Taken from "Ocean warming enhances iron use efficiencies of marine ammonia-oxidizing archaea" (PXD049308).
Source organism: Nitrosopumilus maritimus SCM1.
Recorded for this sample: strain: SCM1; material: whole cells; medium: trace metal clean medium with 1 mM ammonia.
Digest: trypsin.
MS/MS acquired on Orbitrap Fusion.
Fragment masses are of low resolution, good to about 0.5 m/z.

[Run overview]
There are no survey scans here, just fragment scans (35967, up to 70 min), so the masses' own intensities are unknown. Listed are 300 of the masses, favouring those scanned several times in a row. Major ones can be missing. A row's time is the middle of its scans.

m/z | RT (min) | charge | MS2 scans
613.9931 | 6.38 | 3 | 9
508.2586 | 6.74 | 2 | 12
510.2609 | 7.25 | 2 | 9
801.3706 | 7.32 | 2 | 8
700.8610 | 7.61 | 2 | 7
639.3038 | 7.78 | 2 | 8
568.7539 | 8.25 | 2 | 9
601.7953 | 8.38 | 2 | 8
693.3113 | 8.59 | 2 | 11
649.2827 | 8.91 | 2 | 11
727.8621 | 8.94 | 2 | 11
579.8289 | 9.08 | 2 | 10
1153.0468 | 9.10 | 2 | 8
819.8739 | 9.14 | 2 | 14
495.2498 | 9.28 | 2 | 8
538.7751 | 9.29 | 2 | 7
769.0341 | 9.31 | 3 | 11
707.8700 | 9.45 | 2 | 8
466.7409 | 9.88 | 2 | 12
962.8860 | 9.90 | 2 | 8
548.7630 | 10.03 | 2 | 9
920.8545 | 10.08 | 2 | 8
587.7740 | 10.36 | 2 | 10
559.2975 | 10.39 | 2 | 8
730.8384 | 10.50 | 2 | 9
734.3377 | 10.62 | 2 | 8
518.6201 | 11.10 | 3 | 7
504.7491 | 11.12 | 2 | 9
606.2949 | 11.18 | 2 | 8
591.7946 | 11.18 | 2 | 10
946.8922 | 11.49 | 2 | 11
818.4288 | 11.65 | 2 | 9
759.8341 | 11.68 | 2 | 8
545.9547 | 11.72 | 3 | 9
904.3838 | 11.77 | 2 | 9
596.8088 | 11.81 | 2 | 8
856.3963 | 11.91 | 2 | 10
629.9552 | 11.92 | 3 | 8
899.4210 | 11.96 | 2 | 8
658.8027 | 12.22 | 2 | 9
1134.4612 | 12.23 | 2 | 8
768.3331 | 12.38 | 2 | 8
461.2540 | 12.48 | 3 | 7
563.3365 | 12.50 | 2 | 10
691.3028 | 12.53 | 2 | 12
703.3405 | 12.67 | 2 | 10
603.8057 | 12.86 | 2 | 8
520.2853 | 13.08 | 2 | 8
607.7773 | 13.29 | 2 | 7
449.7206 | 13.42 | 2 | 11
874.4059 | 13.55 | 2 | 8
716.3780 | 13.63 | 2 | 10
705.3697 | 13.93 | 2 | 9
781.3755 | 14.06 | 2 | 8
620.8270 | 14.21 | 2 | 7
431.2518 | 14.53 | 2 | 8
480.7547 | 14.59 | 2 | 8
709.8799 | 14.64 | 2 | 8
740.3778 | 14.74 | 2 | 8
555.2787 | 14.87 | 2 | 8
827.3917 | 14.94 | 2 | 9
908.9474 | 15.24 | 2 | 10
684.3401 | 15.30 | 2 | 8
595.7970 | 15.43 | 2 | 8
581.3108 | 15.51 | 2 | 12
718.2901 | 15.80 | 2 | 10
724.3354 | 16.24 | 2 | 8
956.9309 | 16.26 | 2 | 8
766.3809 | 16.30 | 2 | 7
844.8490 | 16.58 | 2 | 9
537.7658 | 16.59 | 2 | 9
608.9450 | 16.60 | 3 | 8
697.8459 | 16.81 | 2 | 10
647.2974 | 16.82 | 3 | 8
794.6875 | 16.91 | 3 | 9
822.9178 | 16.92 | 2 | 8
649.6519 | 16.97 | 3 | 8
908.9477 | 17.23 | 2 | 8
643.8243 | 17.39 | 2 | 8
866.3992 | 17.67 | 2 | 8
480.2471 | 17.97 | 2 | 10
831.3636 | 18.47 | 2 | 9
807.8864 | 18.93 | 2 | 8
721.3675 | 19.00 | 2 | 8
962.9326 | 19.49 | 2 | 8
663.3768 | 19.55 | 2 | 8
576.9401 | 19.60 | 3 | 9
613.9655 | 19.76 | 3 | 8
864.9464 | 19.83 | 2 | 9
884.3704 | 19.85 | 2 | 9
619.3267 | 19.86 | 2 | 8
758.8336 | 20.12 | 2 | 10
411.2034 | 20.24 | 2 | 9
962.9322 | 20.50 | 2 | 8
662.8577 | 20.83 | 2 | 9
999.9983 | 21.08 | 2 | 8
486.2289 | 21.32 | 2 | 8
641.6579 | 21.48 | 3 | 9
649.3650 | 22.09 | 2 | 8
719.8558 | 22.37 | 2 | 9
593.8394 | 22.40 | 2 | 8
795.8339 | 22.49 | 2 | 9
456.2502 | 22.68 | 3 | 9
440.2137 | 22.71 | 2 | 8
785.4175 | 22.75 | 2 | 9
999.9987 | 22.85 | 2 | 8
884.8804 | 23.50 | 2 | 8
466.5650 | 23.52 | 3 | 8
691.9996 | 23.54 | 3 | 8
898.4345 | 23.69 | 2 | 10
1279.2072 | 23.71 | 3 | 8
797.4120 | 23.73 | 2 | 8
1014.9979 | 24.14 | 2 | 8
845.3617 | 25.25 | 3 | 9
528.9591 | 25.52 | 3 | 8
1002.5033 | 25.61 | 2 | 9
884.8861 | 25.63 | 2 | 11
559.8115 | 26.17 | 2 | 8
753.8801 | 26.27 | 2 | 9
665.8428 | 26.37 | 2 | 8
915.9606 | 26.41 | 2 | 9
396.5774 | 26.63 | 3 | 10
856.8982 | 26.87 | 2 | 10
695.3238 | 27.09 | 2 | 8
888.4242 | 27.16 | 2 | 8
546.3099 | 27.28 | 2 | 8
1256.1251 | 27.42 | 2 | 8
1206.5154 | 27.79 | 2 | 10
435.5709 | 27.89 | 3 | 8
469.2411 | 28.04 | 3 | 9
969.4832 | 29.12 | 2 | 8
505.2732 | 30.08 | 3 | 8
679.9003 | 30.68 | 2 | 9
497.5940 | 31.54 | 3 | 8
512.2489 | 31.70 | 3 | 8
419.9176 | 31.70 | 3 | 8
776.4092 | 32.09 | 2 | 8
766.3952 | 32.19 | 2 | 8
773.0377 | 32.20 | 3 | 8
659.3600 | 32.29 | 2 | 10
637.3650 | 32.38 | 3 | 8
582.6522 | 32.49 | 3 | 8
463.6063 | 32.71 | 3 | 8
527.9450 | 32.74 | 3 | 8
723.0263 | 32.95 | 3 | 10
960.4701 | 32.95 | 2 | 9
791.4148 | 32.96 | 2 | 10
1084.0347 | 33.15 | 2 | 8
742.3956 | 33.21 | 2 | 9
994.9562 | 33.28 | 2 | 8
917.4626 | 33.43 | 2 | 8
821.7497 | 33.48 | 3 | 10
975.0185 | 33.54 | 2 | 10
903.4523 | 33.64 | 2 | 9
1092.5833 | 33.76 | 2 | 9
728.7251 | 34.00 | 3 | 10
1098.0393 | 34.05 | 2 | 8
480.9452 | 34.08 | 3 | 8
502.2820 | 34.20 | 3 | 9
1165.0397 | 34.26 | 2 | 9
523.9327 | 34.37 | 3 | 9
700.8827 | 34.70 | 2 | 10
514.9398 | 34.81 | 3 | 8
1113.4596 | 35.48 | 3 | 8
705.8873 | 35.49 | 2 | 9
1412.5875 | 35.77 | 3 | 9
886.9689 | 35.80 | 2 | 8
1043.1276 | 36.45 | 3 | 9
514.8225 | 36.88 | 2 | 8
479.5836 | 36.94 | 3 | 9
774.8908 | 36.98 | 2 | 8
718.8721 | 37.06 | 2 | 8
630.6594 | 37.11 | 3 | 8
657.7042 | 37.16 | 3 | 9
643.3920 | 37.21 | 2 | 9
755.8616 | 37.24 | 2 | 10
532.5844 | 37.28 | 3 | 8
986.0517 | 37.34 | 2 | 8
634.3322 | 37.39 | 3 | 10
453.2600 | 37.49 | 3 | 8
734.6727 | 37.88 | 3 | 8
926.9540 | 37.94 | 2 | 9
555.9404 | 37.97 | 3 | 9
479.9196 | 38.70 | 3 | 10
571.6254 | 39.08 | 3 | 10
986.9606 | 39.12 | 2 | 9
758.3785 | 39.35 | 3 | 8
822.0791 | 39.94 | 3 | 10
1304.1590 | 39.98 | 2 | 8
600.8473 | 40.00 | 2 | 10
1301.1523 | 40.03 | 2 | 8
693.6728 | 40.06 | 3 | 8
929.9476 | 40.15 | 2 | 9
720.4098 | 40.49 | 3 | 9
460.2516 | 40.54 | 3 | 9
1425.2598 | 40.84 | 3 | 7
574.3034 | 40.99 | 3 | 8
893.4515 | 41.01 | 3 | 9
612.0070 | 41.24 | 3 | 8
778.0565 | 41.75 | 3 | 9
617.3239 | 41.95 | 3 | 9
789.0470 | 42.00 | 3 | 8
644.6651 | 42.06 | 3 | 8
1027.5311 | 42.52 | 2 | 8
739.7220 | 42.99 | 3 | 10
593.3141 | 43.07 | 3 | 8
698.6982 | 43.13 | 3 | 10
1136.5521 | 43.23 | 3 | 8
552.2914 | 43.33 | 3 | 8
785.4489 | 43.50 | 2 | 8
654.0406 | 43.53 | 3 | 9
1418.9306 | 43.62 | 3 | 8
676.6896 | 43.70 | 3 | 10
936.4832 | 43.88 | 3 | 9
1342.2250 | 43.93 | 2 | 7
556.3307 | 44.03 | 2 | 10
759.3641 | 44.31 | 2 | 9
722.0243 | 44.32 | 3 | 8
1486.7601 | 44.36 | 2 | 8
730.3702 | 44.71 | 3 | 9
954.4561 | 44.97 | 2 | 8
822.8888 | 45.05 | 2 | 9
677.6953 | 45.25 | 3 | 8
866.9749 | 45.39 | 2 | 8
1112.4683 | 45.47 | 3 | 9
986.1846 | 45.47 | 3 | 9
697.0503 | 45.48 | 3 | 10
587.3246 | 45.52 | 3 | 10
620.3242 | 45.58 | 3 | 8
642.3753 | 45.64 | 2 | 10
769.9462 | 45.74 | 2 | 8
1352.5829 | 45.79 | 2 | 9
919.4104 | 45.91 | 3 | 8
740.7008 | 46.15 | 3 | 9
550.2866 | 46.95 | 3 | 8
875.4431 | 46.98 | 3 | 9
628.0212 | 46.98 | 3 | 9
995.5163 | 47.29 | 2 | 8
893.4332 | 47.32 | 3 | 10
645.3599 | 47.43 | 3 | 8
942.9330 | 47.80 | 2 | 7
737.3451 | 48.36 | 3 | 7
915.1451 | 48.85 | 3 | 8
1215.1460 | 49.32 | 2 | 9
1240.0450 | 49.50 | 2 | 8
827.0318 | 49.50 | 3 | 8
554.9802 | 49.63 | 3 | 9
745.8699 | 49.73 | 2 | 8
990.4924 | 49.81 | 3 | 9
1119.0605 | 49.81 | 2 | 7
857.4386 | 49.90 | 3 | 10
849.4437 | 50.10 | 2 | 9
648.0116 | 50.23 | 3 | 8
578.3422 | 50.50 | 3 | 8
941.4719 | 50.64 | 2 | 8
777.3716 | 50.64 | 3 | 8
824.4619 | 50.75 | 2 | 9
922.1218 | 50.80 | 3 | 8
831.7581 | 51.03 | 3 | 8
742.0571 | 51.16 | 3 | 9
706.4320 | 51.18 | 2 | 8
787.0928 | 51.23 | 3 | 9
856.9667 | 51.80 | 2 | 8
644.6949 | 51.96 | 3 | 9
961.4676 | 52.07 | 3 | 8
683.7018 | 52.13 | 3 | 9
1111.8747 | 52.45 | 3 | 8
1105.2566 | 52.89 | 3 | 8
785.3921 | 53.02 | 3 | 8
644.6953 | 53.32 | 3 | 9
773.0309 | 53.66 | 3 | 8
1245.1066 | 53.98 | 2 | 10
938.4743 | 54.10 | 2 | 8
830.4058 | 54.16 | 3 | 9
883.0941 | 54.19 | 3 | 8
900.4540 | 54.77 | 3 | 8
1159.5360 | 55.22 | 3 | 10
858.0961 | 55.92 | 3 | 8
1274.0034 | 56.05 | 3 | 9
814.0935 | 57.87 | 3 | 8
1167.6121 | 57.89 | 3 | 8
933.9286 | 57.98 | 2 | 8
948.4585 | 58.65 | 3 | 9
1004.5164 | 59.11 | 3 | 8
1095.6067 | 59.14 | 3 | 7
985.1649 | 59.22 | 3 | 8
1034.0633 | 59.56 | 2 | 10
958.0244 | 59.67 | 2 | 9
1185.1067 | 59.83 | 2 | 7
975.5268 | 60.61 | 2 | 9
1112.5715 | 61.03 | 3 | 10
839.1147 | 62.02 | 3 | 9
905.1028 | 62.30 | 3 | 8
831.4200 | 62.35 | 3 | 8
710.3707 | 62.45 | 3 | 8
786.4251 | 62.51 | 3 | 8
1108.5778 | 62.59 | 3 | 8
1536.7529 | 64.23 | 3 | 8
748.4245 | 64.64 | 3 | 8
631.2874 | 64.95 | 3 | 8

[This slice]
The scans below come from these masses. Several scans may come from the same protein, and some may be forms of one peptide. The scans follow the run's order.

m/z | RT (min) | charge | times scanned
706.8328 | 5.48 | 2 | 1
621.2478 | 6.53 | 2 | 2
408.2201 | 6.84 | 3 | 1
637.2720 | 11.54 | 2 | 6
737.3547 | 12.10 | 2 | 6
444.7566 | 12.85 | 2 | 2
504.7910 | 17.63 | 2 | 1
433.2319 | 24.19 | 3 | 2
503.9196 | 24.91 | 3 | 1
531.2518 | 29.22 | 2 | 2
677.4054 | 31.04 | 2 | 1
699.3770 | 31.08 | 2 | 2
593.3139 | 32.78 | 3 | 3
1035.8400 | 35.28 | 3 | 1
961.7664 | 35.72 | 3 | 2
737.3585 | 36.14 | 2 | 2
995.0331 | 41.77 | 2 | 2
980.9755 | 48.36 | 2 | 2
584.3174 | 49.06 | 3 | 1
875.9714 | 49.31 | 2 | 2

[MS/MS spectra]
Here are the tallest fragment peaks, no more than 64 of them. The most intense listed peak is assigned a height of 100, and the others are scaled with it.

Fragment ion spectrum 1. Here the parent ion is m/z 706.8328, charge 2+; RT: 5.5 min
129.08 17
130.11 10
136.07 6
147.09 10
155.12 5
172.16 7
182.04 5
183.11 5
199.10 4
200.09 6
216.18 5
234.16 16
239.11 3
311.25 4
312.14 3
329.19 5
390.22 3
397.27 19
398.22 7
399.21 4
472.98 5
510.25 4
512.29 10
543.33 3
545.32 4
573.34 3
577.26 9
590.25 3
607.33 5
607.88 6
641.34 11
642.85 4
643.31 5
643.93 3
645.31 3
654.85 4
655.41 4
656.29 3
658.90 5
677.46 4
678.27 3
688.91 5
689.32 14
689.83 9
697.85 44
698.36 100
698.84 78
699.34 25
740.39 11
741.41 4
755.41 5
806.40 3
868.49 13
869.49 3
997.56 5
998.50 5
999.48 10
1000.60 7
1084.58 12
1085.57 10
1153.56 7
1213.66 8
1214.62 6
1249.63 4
Matched peaks: 147.09 is y1, 234.16 is y2, 397.27 is y3, 512.29 is y4, 641.34 is y5, 740.39 is y6, 868.49 is y7, 997.56 is y8, 1084.58 is y9, 1213.66 is y10, 607.33 is y10^2, 642.85 is y11^2, 200.09 is b2, 329.19 is b3, 545.32 is b5, 129.08 is y1-H2O, 216.18 is y2-H2O, 182.04 is b2-H2O, 183.11 is b2-NH3, 311.25 is b3-H2O, 655.41 is b6-H2O, 755.41 is b7-NH3, 998.50 is b9-H2O, 999.48 is b9-NH3, 1249.63 is b11-NH3, 172.16 is a2, 697.85 is prec-H2O^2, 136.07 is immonium Y, 741.41 is y6 iso1, 869.49 is y7 iso1, 1000.60 is b9-NH3 iso1, 1085.57 is y9 iso1, 1214.62 is y10 iso1
Peptide matches: {"QAESEKVEDYSK": 0.99}

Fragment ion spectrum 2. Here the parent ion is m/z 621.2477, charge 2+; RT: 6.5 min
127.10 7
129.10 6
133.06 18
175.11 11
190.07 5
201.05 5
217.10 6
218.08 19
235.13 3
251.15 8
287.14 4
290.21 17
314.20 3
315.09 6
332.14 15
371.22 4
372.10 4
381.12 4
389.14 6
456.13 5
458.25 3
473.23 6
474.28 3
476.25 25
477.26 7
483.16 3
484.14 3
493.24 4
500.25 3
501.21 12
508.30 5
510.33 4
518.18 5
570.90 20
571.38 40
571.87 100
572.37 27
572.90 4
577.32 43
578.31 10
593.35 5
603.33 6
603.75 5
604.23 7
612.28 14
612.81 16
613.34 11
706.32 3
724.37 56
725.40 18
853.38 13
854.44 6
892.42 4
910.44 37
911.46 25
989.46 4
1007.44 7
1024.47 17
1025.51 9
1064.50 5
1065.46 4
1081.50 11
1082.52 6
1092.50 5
Matched peaks: 175.11 is y1, 290.21 is y2, 476.25 is y4, 577.32 is y5, 724.37 is y6, 853.38 is y7, 910.44 is y8, 1024.47 is y9, 1081.50 is y10, 218.08 is b2, 332.14 is b3, 389.14 is b4, 518.18 is b5, 458.25 is y4-H2O, 706.32 is y6-H2O, 892.42 is y8-H2O, 1007.44 is y9-NH3, 1064.50 is y10-NH3, 314.20 is b3-H2O, 315.09 is b3-NH3, 371.22 is b4-H2O, 372.10 is b4-NH3, 500.25 is b5-H2O, 501.21 is b5-NH3, 133.06 is a1, 190.07 is a2, 612.28 is prec-H2O^2, 477.26 is y4 iso1, 578.31 is y5 iso1, 725.40 is y6 iso1, 854.44 is y7 iso1, 911.46 is y8 iso1, 1025.51 is y9 iso1, 1065.46 is y10-NH3 iso1, 1082.52 is y10 iso1
Peptide matches: {"C(cam)GNGEFTGEDR": 0.99}

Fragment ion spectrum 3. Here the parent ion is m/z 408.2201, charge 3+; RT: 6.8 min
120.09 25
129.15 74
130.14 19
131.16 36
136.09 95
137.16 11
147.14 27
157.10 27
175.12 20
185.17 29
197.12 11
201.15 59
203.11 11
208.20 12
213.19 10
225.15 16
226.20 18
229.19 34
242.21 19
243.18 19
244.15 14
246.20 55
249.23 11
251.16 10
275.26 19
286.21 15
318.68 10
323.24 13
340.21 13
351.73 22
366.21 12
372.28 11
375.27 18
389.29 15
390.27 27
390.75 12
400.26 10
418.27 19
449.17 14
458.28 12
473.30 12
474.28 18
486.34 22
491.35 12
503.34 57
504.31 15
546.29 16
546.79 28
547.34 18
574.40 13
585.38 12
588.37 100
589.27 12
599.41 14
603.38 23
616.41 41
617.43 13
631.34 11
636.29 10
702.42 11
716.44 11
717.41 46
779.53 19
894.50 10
Matched peaks: 147.14 is y1, 275.26 is y2, 389.29 is y3, 503.34 is y4, 616.41 is y5, 779.53 is y6, 390.27 is y6^2, 894.50 is y7, 491.35 is y8^2, 242.21 is b2, 129.15 is y1-H2O, 372.28 is y3-NH3, 486.34 is y4-NH3, 599.41 is y5-NH3, 225.15 is b2-NH3, 702.42 is b6-H2O, 136.09 is immonium Y, 504.31 is y4 iso1, 617.43 is y5 iso1
Peptide matches: {"LQSDYLNNKK": 0.99}

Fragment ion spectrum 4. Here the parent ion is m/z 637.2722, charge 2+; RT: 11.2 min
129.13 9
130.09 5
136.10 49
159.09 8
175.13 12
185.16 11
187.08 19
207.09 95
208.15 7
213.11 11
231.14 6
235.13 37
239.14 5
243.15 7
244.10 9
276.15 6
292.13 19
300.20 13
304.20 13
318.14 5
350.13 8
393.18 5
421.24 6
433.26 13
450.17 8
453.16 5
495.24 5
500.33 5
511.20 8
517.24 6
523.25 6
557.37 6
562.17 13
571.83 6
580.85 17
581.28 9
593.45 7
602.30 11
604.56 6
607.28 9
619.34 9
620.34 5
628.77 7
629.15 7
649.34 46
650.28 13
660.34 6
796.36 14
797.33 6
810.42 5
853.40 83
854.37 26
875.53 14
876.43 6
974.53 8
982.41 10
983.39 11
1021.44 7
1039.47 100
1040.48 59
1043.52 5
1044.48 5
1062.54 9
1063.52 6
Matched peaks: 175.13 is y1, 304.20 is y2, 433.26 is y3, 562.17 is y4, 649.34 is y5, 796.36 is y6, 853.40 is y7, 982.41 is y8, 1039.47 is y9, 235.13 is b2, 292.13 is b3, 421.24 is b4, 1021.44 is y9-H2O, 607.28 is b6-H2O, 207.09 is a2, 393.18 is a4, 450.17 is a5, 136.10 is immonium Y, 650.28 is y5 iso1, 797.33 is y6 iso1, 854.37 is y7 iso1, 1040.48 is y9 iso1
Peptide matches: {"AYGEGFSEEER": 0.99}

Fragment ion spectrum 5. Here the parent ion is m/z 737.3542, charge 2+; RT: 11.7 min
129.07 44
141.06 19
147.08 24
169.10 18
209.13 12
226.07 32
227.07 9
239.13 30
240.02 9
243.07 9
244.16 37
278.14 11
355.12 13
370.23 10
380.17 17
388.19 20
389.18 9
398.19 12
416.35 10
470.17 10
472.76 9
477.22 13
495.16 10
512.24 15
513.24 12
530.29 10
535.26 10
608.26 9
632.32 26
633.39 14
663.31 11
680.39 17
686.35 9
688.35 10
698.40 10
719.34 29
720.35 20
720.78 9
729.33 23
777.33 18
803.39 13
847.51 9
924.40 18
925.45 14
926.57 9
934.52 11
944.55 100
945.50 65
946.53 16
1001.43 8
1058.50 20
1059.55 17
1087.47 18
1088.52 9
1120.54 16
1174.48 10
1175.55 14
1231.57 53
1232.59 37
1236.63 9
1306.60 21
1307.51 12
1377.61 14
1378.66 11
Matched peaks: 147.08 is y1, 244.16 is y2, 388.19 is y4, 535.26 is y5, 632.32 is y6, 719.34 is y7, 847.51 is y8, 944.55 is y9, 472.76 is y9^2, 1058.50 is y10, 530.29 is b5, 129.07 is y1-H2O, 226.07 is y2-H2O, 370.23 is y4-H2O, 169.10 is b2-H2O, 398.19 is b4-H2O, 512.24 is b5-H2O, 633.39 is y6 iso1, 945.50 is y9 iso1, 1059.55 is y10 iso1
Peptide matches: {"EGTQNPQSPFGSPK": 0.99}

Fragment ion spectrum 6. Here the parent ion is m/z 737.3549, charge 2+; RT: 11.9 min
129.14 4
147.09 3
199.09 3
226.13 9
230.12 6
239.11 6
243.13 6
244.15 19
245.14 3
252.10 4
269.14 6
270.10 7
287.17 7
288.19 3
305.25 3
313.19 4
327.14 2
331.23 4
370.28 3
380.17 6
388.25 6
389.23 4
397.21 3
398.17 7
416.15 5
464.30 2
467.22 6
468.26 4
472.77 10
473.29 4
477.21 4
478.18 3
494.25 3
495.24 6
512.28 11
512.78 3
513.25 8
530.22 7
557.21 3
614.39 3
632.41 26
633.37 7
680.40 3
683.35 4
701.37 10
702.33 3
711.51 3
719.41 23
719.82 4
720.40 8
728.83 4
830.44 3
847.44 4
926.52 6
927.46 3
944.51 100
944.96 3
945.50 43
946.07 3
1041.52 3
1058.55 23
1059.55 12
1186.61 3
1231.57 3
The same precursor as scan 5 and at about the same time. The peaks in common include that scan's y1, y2, y6, y7, y8, y9, y9^2 and y10.
Matched peaks: 147.09 is y1, 244.15 is y2, 331.23 is y3, 632.41 is y6, 719.41 is y7, 847.44 is y8, 944.51 is y9, 472.77 is y9^2, 1058.55 is y10, 1186.61 is y11, 288.19 is b3, 416.15 is b4, 530.22 is b5, 129.14 is y1-H2O, 226.13 is y2-H2O, 313.19 is y3-H2O, 370.28 is y4-H2O, 614.39 is y6-H2O, 701.37 is y7-H2O, 830.44 is y8-NH3, 926.52 is y9-H2O, 1041.52 is y10-NH3, 270.10 is b3-H2O, 398.17 is b4-H2O, 512.28 is b5-H2O, 633.37 is y6 iso1, 1059.55 is y10 iso1
Peptide matches: {"EGTQNPQSPFGSPK": 0.99}

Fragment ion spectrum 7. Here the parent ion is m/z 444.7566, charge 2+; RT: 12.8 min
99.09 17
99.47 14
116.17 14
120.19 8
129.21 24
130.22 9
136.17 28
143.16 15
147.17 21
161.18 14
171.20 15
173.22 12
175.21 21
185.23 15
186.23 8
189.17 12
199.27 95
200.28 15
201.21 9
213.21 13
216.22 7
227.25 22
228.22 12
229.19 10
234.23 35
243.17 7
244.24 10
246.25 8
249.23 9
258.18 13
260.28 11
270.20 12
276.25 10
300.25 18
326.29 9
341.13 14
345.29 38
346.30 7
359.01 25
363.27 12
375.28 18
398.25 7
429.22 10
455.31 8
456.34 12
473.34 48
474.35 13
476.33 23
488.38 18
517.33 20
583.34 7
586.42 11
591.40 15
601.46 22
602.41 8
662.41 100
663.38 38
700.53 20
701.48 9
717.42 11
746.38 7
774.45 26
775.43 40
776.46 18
Matched peaks: 147.17 is y1, 234.23 is y2, 363.27 is y3, 476.33 is y4, 591.40 is y5, 662.41 is y6, 775.43 is y7, 227.25 is b2, 216.22 is y2-H2O, 199.27 is a2, 270.20 is a3, 663.38 is y6 iso1, 776.46 is y7 iso1
Peptide matches: {"IIADLESK": 0.99}

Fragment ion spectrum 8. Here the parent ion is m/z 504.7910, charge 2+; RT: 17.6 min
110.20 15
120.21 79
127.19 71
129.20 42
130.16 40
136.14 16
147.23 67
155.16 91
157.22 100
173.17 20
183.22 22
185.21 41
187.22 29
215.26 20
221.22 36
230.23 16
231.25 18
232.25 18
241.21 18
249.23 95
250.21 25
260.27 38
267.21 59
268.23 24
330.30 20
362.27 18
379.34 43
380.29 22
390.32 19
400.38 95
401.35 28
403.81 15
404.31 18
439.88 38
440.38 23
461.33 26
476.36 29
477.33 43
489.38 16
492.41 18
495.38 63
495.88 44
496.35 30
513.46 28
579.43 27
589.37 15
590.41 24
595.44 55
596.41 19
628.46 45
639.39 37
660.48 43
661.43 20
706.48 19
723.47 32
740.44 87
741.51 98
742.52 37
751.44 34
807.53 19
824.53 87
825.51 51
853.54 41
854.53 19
Matched peaks: 147.23 is y1, 260.27 is y2, 595.44 is y5, 723.47 is y6, 362.27 is y6^2, 824.53 is y7, 185.21 is b2, 129.20 is y1-H2O, 390.32 is y3-NH3, 706.48 is y6-NH3, 807.53 is y7-NH3, 157.22 is a2, 495.88 is prec-H2O^2, 120.21 is immonium F, 596.41 is y5 iso1, 825.51 is y7 iso1
Peptide matches: {"ALTQSTFIK": 0.99}

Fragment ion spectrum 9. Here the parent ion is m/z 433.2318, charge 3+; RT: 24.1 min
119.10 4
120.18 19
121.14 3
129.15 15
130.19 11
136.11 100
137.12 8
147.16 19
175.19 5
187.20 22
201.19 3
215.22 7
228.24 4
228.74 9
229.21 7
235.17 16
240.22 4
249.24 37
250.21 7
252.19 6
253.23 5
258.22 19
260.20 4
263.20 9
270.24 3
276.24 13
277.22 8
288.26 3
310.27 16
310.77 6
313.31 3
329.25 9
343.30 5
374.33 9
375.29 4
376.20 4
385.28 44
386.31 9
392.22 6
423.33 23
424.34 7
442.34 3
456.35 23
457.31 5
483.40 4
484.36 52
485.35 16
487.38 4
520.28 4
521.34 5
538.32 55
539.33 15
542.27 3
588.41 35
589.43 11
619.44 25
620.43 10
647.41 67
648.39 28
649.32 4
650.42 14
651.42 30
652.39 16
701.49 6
Matched peaks: 147.16 is y1, 276.24 is y2, 423.33 is y3, 538.32 is y4, 651.42 is y5, 270.24 is b2, 385.28 is b3, 484.36 is b4, 647.41 is b5, 129.15 is y1-H2O, 258.22 is y2-H2O, 520.28 is y4-H2O, 456.35 is a4, 120.18 is immonium F, 136.11 is immonium Y, 386.31 is b3 iso1, 424.34 is y3 iso1, 485.35 is b4 iso1, 539.33 is y4 iso1, 648.39 is b5 iso1, 652.39 is y5 iso1
Peptide matches: {"IRDVYIDFEK": 0.99}

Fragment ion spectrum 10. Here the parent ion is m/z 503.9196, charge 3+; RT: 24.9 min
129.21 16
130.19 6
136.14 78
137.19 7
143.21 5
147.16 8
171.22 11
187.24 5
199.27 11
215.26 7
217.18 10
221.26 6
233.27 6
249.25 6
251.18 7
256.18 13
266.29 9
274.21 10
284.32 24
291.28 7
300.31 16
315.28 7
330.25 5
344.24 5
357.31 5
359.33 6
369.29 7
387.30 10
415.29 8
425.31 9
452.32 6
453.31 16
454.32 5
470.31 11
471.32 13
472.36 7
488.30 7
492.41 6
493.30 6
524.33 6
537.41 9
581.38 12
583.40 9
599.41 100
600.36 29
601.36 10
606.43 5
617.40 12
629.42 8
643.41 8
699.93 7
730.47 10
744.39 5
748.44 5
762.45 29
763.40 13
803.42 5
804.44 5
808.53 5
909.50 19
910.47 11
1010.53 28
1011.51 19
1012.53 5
Matched peaks: 147.16 is y1, 284.32 is y2, 415.29 is y3, 599.41 is y5, 300.31 is y5^2, 762.45 is y6, 909.50 is y7, 1010.53 is y8, 171.22 is b2, 387.30 is b4, 748.44 is b7, 129.21 is y1-H2O, 266.29 is y2-H2O, 581.38 is y5-H2O, 369.29 is b4-H2O, 583.40 is b6-H2O, 730.47 is b7-H2O, 143.21 is a2, 136.14 is immonium Y, 600.36 is y5 iso1, 763.40 is y6 iso1, 910.47 is y7 iso1, 1011.51 is y8 iso1
Peptide matches: {"LGSEITFYPSMHK": 0.99}

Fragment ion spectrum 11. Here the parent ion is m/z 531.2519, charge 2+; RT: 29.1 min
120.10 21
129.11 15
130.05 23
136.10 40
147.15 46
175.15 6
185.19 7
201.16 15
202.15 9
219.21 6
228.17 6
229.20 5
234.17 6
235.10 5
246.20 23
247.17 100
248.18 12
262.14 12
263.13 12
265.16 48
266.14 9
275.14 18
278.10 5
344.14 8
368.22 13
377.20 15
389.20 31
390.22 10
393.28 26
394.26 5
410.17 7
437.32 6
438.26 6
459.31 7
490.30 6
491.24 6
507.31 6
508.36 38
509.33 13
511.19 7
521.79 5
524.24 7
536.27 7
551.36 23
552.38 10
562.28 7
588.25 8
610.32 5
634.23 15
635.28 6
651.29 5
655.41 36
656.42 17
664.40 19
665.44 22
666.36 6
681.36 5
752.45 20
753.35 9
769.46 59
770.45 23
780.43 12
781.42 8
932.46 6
Matched peaks: 147.15 is y1, 246.20 is y2, 393.28 is y3, 508.36 is y4, 655.41 is y5, 769.46 is y6, 932.46 is y7, 129.11 is y1-H2O, 130.05 is y1-NH3, 228.17 is y2-H2O, 490.30 is y4-H2O, 752.45 is y6-NH3, 275.14 is b2-H2O, 389.20 is b3-H2O, 536.27 is b4-H2O, 651.29 is b5-H2O, 265.16 is a2, 120.10 is immonium F, 136.10 is immonium Y, 394.26 is y3 iso1, 509.33 is y4 iso1, 656.42 is y5 iso1, 753.35 is y6-NH3 iso1, 770.45 is y6 iso1
Peptide matches: {"EYNFDFVK": 0.99}

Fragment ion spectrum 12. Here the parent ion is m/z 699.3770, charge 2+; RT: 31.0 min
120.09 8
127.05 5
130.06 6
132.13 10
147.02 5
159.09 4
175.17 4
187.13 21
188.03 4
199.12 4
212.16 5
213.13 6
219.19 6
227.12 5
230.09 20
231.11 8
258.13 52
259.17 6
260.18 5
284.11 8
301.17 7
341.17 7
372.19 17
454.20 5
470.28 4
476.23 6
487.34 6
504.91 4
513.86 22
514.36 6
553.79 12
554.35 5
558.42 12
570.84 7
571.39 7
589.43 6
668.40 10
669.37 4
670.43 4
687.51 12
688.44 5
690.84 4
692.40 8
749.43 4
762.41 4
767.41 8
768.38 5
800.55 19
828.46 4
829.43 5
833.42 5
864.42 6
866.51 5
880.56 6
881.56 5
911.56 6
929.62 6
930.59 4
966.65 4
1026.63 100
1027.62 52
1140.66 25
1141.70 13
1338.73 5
Matched peaks: 147.02 is y1, 487.34 is y4, 558.42 is y5, 687.51 is y6, 800.55 is y7, 929.62 is y8, 1026.63 is y9, 513.86 is y9^2, 1140.66 is y10, 570.84 is y10^2, 258.13 is b2, 372.19 is b3, 130.06 is y1-NH3, 470.28 is y4-NH3, 230.09 is a2, 159.09 is immonium W, 688.44 is y6 iso1, 1027.62 is y9 iso1, 1141.70 is y10 iso1
Peptide matches: {"AWNPELEAQVLK": 0.99}

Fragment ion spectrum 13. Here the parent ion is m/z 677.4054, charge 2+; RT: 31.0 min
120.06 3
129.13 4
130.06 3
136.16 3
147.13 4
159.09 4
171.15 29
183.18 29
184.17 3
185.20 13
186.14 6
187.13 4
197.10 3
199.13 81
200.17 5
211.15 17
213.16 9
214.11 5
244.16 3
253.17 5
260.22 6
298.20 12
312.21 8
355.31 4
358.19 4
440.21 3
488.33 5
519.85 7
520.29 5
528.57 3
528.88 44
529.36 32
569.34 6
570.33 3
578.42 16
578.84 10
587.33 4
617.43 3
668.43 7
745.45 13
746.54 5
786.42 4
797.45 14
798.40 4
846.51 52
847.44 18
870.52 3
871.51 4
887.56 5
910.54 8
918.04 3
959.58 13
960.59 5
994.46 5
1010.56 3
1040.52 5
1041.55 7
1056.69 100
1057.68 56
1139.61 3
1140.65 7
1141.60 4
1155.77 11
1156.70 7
Matched peaks: 147.13 is y1, 260.22 is y2, 488.33 is y4, 617.43 is y5, 745.45 is y7, 846.51 is y8, 959.58 is y9, 1056.69 is y10, 528.88 is y10^2, 1155.77 is y11, 578.42 is y11^2, 199.13 is b2, 298.20 is b3, 129.13 is y1-H2O, 171.15 is a2, 668.43 is prec-H2O^2, 746.54 is y7 iso1, 847.44 is y8 iso1, 960.59 is y9 iso1, 1057.68 is y10 iso1, 1156.70 is y11 iso1
Peptide matches: {"VVVPITGAEVEIK": 0.99}

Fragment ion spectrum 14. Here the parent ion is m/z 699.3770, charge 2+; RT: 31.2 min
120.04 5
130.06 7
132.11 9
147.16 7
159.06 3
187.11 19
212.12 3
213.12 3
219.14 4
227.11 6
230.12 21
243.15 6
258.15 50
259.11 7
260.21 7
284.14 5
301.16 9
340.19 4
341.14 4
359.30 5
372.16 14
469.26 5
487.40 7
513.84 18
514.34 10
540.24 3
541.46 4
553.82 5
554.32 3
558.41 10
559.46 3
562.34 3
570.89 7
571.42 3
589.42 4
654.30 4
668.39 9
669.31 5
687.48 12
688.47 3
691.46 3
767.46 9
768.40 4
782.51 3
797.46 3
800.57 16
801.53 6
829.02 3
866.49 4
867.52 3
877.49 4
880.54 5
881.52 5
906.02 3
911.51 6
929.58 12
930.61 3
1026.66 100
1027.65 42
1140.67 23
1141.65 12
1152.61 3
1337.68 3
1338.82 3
The same precursor as scan 12 and at about the same time. Shared peaks include that scan's y5, y6, y7, y8, y9, y9^2, y10 and y10^2.
Matched peaks: 147.16 is y1, 260.21 is y2, 359.30 is y3, 487.40 is y4, 558.41 is y5, 687.48 is y6, 800.57 is y7, 929.58 is y8, 1026.66 is y9, 513.84 is y9^2, 1140.67 is y10, 570.89 is y10^2, 258.15 is b2, 372.16 is b3, 469.26 is b4, 130.06 is y1-NH3, 243.15 is y2-NH3, 541.46 is y5-NH3, 782.51 is y7-H2O, 230.12 is a2, 159.06 is immonium W, 559.46 is y5 iso1, 688.47 is y6 iso1, 801.53 is y7 iso1, 930.61 is y8 iso1, 1027.65 is y9 iso1, 1141.65 is y10 iso1
Peptide matches: {"AWNPELEAQVLK": 0.99}

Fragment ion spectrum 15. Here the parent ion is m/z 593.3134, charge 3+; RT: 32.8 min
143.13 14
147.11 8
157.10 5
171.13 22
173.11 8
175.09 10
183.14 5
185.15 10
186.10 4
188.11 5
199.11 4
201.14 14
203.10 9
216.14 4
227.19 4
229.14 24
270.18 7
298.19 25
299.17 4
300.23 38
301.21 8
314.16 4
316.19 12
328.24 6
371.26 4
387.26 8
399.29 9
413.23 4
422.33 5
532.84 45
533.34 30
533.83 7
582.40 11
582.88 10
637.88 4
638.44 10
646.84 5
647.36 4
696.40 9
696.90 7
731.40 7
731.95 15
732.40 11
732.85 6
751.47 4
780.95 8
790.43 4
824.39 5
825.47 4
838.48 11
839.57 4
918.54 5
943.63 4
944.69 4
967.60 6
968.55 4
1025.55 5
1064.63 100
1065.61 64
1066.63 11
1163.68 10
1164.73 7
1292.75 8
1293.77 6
Matched peaks: 147.11 is y1, 422.33 is y3, 638.44 is y5, 751.47 is y6, 838.48 is y7, 967.60 is y8, 1064.63 is y9, 532.84 is y9^2, 1163.68 is y10, 582.40 is y10^2, 1292.75 is y11, 646.84 is y11^2, 731.95 is y13^2, 203.10 is b2, 316.19 is b3, 387.26 is b4, 637.88 is y11-H2O^2, 298.19 is b3-H2O, 175.09 is a2, 696.40 is y12^2 or b7-H2O, 839.57 is y7 iso1, 968.55 is y8 iso1, 1065.61 is y9 iso1, 1164.73 is y10 iso1, 1293.77 is y11 iso1
Peptide matches: {"DSIAVEVPESLSEFKK": 0.99}

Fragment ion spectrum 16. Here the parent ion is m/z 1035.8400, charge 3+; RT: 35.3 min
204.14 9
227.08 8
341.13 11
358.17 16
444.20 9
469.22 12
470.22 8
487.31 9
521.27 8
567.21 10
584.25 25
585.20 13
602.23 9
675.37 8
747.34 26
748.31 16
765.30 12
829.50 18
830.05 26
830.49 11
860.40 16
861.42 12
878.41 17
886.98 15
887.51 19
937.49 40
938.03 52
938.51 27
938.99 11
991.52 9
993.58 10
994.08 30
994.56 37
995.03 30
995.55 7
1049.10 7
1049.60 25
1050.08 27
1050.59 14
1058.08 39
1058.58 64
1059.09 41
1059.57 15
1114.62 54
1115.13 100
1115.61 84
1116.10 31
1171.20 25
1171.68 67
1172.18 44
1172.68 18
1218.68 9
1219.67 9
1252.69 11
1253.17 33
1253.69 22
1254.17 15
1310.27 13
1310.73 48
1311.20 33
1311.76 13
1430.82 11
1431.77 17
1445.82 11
Matched peaks: 204.14 is y2, 675.37 is y6, 1218.68 is y13, 1430.82 is y15, 937.49 is y19^2, 994.08 is y20^2, 1058.08 is y21^2, 1114.62 is y22^2, 1171.20 is y23^2, 1252.69 is y24^2, 1310.27 is y25^2, 487.31 is b5, 602.23 is b6, 765.30 is b7, 991.52 is b9, 444.20 is y4-NH3, 1049.10 is y21-H2O^2, 227.08 is b2-H2O, 341.13 is b4-H2O, 469.22 is b5-H2O, 584.25 is b6-H2O, 747.34 is b7-H2O, 860.40 is b8-H2O, 829.50 is y17^2 or b15-H2O^2, 886.98 is y18^2 or b16^2, 748.31 is b7-H2O iso1
Peptide matches: {"EDGGQDYIIQITDARPDTGGLSGATLQEGK": 0.90}

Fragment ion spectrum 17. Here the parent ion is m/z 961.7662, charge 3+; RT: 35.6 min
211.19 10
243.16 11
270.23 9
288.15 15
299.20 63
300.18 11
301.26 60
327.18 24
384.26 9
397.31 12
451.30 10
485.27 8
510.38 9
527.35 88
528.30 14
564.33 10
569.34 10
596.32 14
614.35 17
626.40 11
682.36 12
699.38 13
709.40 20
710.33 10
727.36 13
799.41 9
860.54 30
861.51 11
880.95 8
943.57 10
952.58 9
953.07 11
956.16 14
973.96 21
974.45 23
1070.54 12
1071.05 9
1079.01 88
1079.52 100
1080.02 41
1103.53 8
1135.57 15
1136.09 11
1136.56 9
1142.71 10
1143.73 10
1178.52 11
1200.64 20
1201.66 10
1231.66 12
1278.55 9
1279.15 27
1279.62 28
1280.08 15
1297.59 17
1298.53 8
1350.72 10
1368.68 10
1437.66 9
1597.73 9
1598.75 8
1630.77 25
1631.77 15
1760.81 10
Matched peaks: 301.26 is y3, 527.35 is y5, 626.40 is y6, 860.54 is y8, 1103.53 is y10, 1350.72 is y12, 1437.66 is y13, 1597.73 is y14, 799.41 is y14^2, 1760.81 is y15, 880.95 is y15^2, 973.96 is y16^2, 1079.01 is y18^2, 1135.57 is y19^2, 1279.15 is y22^2, 327.18 is b2, 384.26 is b3, 485.27 is b4, 614.35 is b5, 727.36 is b6, 510.38 is y5-NH3, 596.32 is b5-H2O, 709.40 is b6-H2O, 299.20 is a2, 699.38 is a6, 956.16 is prec-H2O^3, 528.30 is y5 iso1, 710.33 is b6-H2O iso1, 861.51 is y8 iso1, 1598.75 is y14 iso1
Peptide matches: {"YYGTEIPIWYC(cam)SSC(cam)NEPHVPEPGK": 0.99}

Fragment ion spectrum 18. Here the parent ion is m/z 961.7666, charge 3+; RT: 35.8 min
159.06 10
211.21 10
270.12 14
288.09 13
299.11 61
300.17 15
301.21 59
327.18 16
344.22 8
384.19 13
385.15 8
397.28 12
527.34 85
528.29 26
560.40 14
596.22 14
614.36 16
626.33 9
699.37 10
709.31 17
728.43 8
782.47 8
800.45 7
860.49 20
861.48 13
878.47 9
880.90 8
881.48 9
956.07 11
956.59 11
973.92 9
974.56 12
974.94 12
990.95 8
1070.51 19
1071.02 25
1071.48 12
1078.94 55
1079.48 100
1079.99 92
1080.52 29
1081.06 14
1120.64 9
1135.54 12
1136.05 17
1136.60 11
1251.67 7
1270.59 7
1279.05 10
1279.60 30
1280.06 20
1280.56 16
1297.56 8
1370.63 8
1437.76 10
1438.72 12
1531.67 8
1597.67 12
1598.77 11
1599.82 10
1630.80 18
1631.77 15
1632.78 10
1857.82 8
Same precursor as scan 17 and at about the same time. The peaks in common include scan 17's y8, y13, y14, y15^2, y16^2, y18^2, y19^2 and y22^2.
Matched peaks: 301.21 is y3, 527.34 is y5, 626.33 is y6, 860.49 is y8, 1437.76 is y13, 1597.67 is y14, 880.90 is y15^2, 973.92 is y16^2, 1079.48 is y18^2, 1135.54 is y19^2, 800.45 is y20^3, 1279.05 is y22^2, 327.18 is b2, 384.19 is b3, 614.36 is b5, 596.22 is b5-H2O, 709.31 is b6-H2O, 1120.64 is b18-H2O^2, 299.11 is a2, 699.37 is a6, 956.07 is prec-H2O^3, 159.06 is immonium W, 528.29 is y5 iso1, 861.48 is y8 iso1, 1598.77 is y14 iso1
Peptide matches: {"YYGTEIPIWYC(cam)SSC(cam)NEPHVPEPGK": 0.99}

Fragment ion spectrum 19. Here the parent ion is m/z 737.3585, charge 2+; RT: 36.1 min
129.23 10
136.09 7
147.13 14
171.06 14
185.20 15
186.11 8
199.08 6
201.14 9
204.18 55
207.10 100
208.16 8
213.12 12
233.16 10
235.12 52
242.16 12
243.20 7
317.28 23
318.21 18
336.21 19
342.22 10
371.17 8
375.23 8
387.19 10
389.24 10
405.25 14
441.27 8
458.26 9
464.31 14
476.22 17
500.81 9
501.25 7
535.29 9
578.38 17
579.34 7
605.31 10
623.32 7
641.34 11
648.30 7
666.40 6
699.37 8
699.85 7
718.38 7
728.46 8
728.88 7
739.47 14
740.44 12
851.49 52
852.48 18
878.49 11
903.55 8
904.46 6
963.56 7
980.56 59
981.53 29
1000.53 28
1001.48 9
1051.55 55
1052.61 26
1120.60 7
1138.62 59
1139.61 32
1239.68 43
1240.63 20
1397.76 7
Matched peaks: 147.13 is y1, 204.18 is y2, 317.28 is y3, 464.31 is y4, 578.38 is y5, 851.49 is y7, 980.56 is y8, 1051.55 is y9, 1138.62 is y10, 1239.68 is y11, 235.12 is b2, 336.21 is b3, 623.32 is b6, 129.23 is y1-H2O, 963.56 is y8-NH3, 1120.60 is y10-H2O, 405.25 is b4-H2O, 476.22 is b5-H2O, 605.31 is b6-H2O, 718.38 is b7-H2O, 878.49 is b8-H2O, 207.10 is a2, 728.46 is prec-H2O^2, 579.34 is y5 iso1, 852.48 is y7 iso1, 981.53 is y8 iso1, 1052.61 is y9 iso1, 1139.61 is y10 iso1, 1240.63 is y11 iso1
Peptide matches: {"SFTSAELC(cam)NFIGK": 0.99}

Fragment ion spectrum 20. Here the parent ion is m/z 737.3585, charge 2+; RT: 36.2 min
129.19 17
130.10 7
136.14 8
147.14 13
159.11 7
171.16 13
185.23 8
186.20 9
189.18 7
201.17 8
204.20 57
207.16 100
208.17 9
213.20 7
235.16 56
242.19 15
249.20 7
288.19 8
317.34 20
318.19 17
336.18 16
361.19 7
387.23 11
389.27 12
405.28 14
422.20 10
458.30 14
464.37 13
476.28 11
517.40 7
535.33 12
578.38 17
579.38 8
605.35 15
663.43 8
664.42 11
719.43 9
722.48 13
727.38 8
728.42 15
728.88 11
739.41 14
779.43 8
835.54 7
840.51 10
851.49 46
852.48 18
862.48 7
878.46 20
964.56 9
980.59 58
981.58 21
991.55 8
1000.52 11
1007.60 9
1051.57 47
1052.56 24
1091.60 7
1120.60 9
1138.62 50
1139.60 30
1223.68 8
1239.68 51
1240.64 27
The same precursor as scan 19 and at about the same time. Recurring here: scan 19's y3, y4, y5, y7, y8, y9, y10 and y11.
Matched peaks: 147.14 is y1, 204.20 is y2, 317.34 is y3, 464.37 is y4, 578.38 is y5, 851.49 is y7, 980.59 is y8, 1051.57 is y9, 1138.62 is y10, 1239.68 is y11, 235.16 is b2, 336.18 is b3, 129.19 is y1-H2O, 186.20 is y2-H2O, 517.40 is y9-H2O^2, 1120.60 is y10-H2O, 405.28 is b4-H2O, 476.28 is b5-H2O, 605.35 is b6-H2O, 878.46 is b8-H2O, 207.16 is a2, 728.42 is prec-H2O^2, 579.38 is y5 iso1, 852.48 is y7 iso1, 981.58 is y8 iso1, 1052.56 is y9 iso1, 1139.60 is y10 iso1, 1240.64 is y11 iso1
Peptide matches: {"SFTSAELC(cam)NFIGK": 0.99}

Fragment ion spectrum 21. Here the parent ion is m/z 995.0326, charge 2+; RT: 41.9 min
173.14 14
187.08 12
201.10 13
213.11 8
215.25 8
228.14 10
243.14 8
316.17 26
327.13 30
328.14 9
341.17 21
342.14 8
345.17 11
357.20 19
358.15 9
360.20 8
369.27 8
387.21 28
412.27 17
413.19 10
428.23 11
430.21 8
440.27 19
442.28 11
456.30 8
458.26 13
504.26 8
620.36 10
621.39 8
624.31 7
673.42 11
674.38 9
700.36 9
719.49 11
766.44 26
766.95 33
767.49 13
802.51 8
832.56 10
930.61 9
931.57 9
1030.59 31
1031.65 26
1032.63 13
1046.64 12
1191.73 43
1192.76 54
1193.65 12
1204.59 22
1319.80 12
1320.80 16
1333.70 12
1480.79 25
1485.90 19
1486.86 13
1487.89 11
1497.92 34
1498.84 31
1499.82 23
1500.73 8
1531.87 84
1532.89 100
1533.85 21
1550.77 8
Matched peaks: 620.36 is y6, 719.49 is y7, 832.56 is y8, 1191.73 is y11, 1319.80 is y13, 1531.87 is y15, 766.44 is y15^2, 201.10 is b2, 316.17 is b3, 387.21 is b4, 458.26 is b5, 228.14 is y2-H2O, 369.27 is b4-H2O, 440.27 is b5-H2O, 173.14 is a2, 430.21 is a5, 1532.89 is y15 iso1
Peptide matches: {"SIDAAPDGAPYVIVSLSSVK": 0.99}

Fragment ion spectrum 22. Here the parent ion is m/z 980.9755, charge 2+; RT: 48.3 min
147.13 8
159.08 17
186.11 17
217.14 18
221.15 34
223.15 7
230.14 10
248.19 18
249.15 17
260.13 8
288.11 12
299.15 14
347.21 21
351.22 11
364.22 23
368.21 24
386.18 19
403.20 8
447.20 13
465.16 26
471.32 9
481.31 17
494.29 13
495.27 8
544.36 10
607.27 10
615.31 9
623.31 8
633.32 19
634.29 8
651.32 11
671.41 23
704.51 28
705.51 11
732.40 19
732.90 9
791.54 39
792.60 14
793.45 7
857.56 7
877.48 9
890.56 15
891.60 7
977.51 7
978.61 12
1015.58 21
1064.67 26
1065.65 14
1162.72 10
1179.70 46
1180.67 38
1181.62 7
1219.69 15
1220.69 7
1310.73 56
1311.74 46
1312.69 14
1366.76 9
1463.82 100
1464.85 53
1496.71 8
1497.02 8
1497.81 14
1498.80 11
Matched peaks: 147.13 is y1, 248.19 is y2, 347.21 is y3, 494.29 is y4, 704.51 is y6, 791.54 is y7, 890.56 is y8, 977.51 is y9, 1064.67 is y10, 1179.70 is y11, 1310.73 is y12, 1496.71 is y13, 249.15 is b2, 364.22 is b3, 465.16 is b4, 651.32 is b5, 230.14 is y2-H2O, 447.20 is b4-H2O, 633.32 is b5-H2O, 221.15 is a2, 623.31 is a5, 159.08 is immonium W, 634.29 is b5-H2O iso1, 705.51 is y6 iso1, 792.60 is y7 iso1, 891.60 is y8 iso1, 1065.65 is y10 iso1, 1180.67 is y11 iso1, 1311.74 is y12 iso1
Peptide matches: {"TFDTWMDSSVSPLFVTK": 0.99}

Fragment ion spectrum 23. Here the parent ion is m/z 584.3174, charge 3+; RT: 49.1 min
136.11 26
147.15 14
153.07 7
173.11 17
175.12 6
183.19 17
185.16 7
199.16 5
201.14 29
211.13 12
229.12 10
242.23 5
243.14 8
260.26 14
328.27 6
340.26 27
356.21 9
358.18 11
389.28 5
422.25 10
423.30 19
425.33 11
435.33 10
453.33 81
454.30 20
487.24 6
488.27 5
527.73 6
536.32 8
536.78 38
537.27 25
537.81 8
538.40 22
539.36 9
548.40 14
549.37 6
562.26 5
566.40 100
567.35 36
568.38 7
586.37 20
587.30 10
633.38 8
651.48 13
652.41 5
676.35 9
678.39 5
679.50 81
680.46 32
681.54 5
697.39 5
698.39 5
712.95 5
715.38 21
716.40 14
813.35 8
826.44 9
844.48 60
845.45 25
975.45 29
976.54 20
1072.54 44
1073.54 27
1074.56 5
Matched peaks: 147.15 is y1, 260.26 is y2, 423.30 is y3, 586.37 is y4, 715.38 is y5, 358.18 is y5^2, 844.48 is y6, 975.45 is y7, 1072.54 is y8, 536.78 is y8^2, 211.13 is b2, 453.33 is b4, 566.40 is b5, 679.50 is b6, 340.26 is b6^2, 242.23 is y2-H2O, 243.14 is y2-NH3, 697.39 is y5-H2O, 826.44 is y6-H2O, 435.33 is b4-H2O, 548.40 is b5-H2O, 183.19 is a2, 425.33 is a4, 651.48 is a6, 136.11 is immonium Y, 549.37 is b5-H2O iso1, 567.35 is b5 iso1, 587.30 is y4 iso1, 680.46 is b6 iso1, 845.45 is y6 iso1, 976.54 is y7 iso1, 1073.54 is y8 iso1
Peptide matches: {"IPIEIIPMEEYYLK": 0.99}

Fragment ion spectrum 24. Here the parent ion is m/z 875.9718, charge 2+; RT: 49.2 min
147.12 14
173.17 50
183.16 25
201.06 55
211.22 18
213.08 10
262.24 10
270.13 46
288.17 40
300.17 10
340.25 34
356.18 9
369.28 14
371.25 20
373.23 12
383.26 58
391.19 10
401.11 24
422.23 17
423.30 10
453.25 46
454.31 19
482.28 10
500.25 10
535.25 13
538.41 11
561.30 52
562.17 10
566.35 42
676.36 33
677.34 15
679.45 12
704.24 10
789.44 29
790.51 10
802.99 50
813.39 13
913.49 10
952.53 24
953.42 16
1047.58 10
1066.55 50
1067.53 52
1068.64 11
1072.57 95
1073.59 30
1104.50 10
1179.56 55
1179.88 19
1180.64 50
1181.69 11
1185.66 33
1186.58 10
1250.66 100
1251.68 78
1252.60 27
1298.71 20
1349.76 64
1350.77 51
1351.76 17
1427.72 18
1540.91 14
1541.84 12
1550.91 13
The same neutral mass as scan 23, in a different charge state and at about the same time. Shared peaks include scan 23's b2, b4, b5, b6, y1 and y8.
Matched peaks: 147.12 is y1, 1072.57 is y8, 1185.66 is y9, 1298.71 is y10, 1427.72 is y11, 1540.91 is y12, 211.22 is b2, 453.25 is b4, 566.35 is b5, 679.45 is b6, 183.16 is a2, 538.41 is a5, 454.31 is b4 iso1, 1073.59 is y8 iso1, 1186.58 is y9 iso1, 1541.84 is y12 iso1
Peptide matches: {"IPIEIIPMEEYYLK": 0.90, "SISIVALNYLDGLEDK at M+1": 0.05}

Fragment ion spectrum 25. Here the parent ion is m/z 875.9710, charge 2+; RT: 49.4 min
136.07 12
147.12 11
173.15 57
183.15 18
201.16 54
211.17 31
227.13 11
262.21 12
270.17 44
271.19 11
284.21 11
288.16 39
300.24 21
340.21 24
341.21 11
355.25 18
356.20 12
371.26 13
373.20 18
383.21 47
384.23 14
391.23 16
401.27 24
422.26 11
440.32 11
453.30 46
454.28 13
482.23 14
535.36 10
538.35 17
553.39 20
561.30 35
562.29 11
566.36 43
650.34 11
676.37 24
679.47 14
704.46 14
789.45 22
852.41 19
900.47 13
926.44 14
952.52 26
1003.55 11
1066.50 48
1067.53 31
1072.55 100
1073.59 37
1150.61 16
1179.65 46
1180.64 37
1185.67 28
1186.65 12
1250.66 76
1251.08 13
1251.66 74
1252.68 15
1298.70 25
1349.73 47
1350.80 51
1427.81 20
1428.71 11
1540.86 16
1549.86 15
Matched peaks: 147.12 is y1, 262.21 is y2, 391.23 is y3, 561.30 is y5, 676.37 is y6, 789.45 is y7, 952.52 is y8, 1066.50 is y9, 1179.65 is y10, 1250.66 is y11, 1349.73 is y12, 1549.86 is y14, 201.16 is b2, 288.16 is b3, 401.27 is b4, 183.15 is b2-H2O, 270.17 is b3-H2O, 383.21 is b4-H2O, 553.39 is b6-H2O, 173.15 is a2, 373.20 is y3-H2O or a4, 136.07 is immonium Y, 384.23 is b4-H2O iso1, 562.29 is y5 iso1, 1067.53 is y9 iso1, 1180.64 is y10 iso1
Peptide matches: {"SISIVALNYLDGLEDK at M+1": 0.90}

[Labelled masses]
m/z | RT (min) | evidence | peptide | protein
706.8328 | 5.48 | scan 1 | QAESEKVEDYSK | Valine--tRNA ligase (A9A4R9)
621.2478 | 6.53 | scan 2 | C(cam)GNGEFTGEDR | Valine--tRNA ligase (A9A4R9)
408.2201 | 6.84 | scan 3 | LQSDYLNNKK | Probable deoxyhypusine synthase 2 (A9A2B3)
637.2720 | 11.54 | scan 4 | AYGEGFSEEER | Valine--tRNA ligase (A9A4R9)
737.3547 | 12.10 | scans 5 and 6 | EGTQNPQSPFGSPK | Uncharacterized protein (A9A5B4)
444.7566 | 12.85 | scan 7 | IIADLESK | Valine--tRNA ligase (A9A4R9)
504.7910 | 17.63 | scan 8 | ALTQSTFIK | Valine--tRNA ligase (A9A4R9)
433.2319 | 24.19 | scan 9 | IRDVYIDFEK | Probable deoxyhypusine synthase 2 (A9A2B3)
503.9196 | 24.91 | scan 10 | LGSEITFYPSMHK | Valine--tRNA ligase (A9A4R9)
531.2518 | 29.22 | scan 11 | EYNFDFVK | Probable deoxyhypusine synthase 2 (A9A2B3)
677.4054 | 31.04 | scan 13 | VVVPITGAEVEIK | Valine--tRNA ligase (A9A4R9)
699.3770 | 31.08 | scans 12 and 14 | AWNPELEAQVLK | Valine--tRNA ligase (A9A4R9)
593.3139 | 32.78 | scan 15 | DSIAVEVPESLSEFKK | Valine--tRNA ligase (A9A4R9)
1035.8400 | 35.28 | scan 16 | EDGGQDYIIQITDARPDTGGLSGATLQEGK | Probable deoxyhypusine synthase 2 (A9A2B3)
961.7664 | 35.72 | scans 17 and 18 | YYGTEIPIWYC(cam)SSC(cam)NEPHVPEPGK | Valine--tRNA ligase (A9A4R9)
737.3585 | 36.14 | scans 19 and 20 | SFTSAELC(cam)NFIGK | Probable deoxyhypusine synthase 2 (A9A2B3)
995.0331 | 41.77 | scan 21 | SIDAAPDGAPYVIVSLSSVK | Uncharacterized protein (A9A5B4)
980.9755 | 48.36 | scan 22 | TFDTWMDSSVSPLFVTK | Valine--tRNA ligase (A9A4R9)
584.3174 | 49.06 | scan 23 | IPIEIIPMEEYYLK | Valine--tRNA ligase (A9A4R9)
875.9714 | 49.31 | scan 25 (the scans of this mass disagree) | SISIVALNYLDGLEDK at M+1 | Serine--pyruvate transaminase (A9A2V0)

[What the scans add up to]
- Scans 1, 2, 4, 7, 8, 10, 12, 13, 14, 15, 17, 18, 22, 23 and 24: 12 peptides of Valine--tRNA ligase (Nmar_1477, A9A4R9). These scans cover residues 9-20, 150-158, 243-255, 319-326, 347-360, 371-383, 404-427, 444-471, 657-667, 711-722 and 747-762 of its 771 residues.
- Scans 3, 9, 11, 16, 19 and 20: 5 peptides of Probable deoxyhypusine synthase 2 (Nmar_0928, A9A2B3). These scans cover residues 124-133, 154-166, 213-220, 263-292 and 345-354 of its 354 residues.
- Scans 5, 6 and 21: 2 peptides of Uncharacterized protein (Nmar_0417, A9A5B4). These scans cover residues 24-43 and 47-60 of its 123 residues.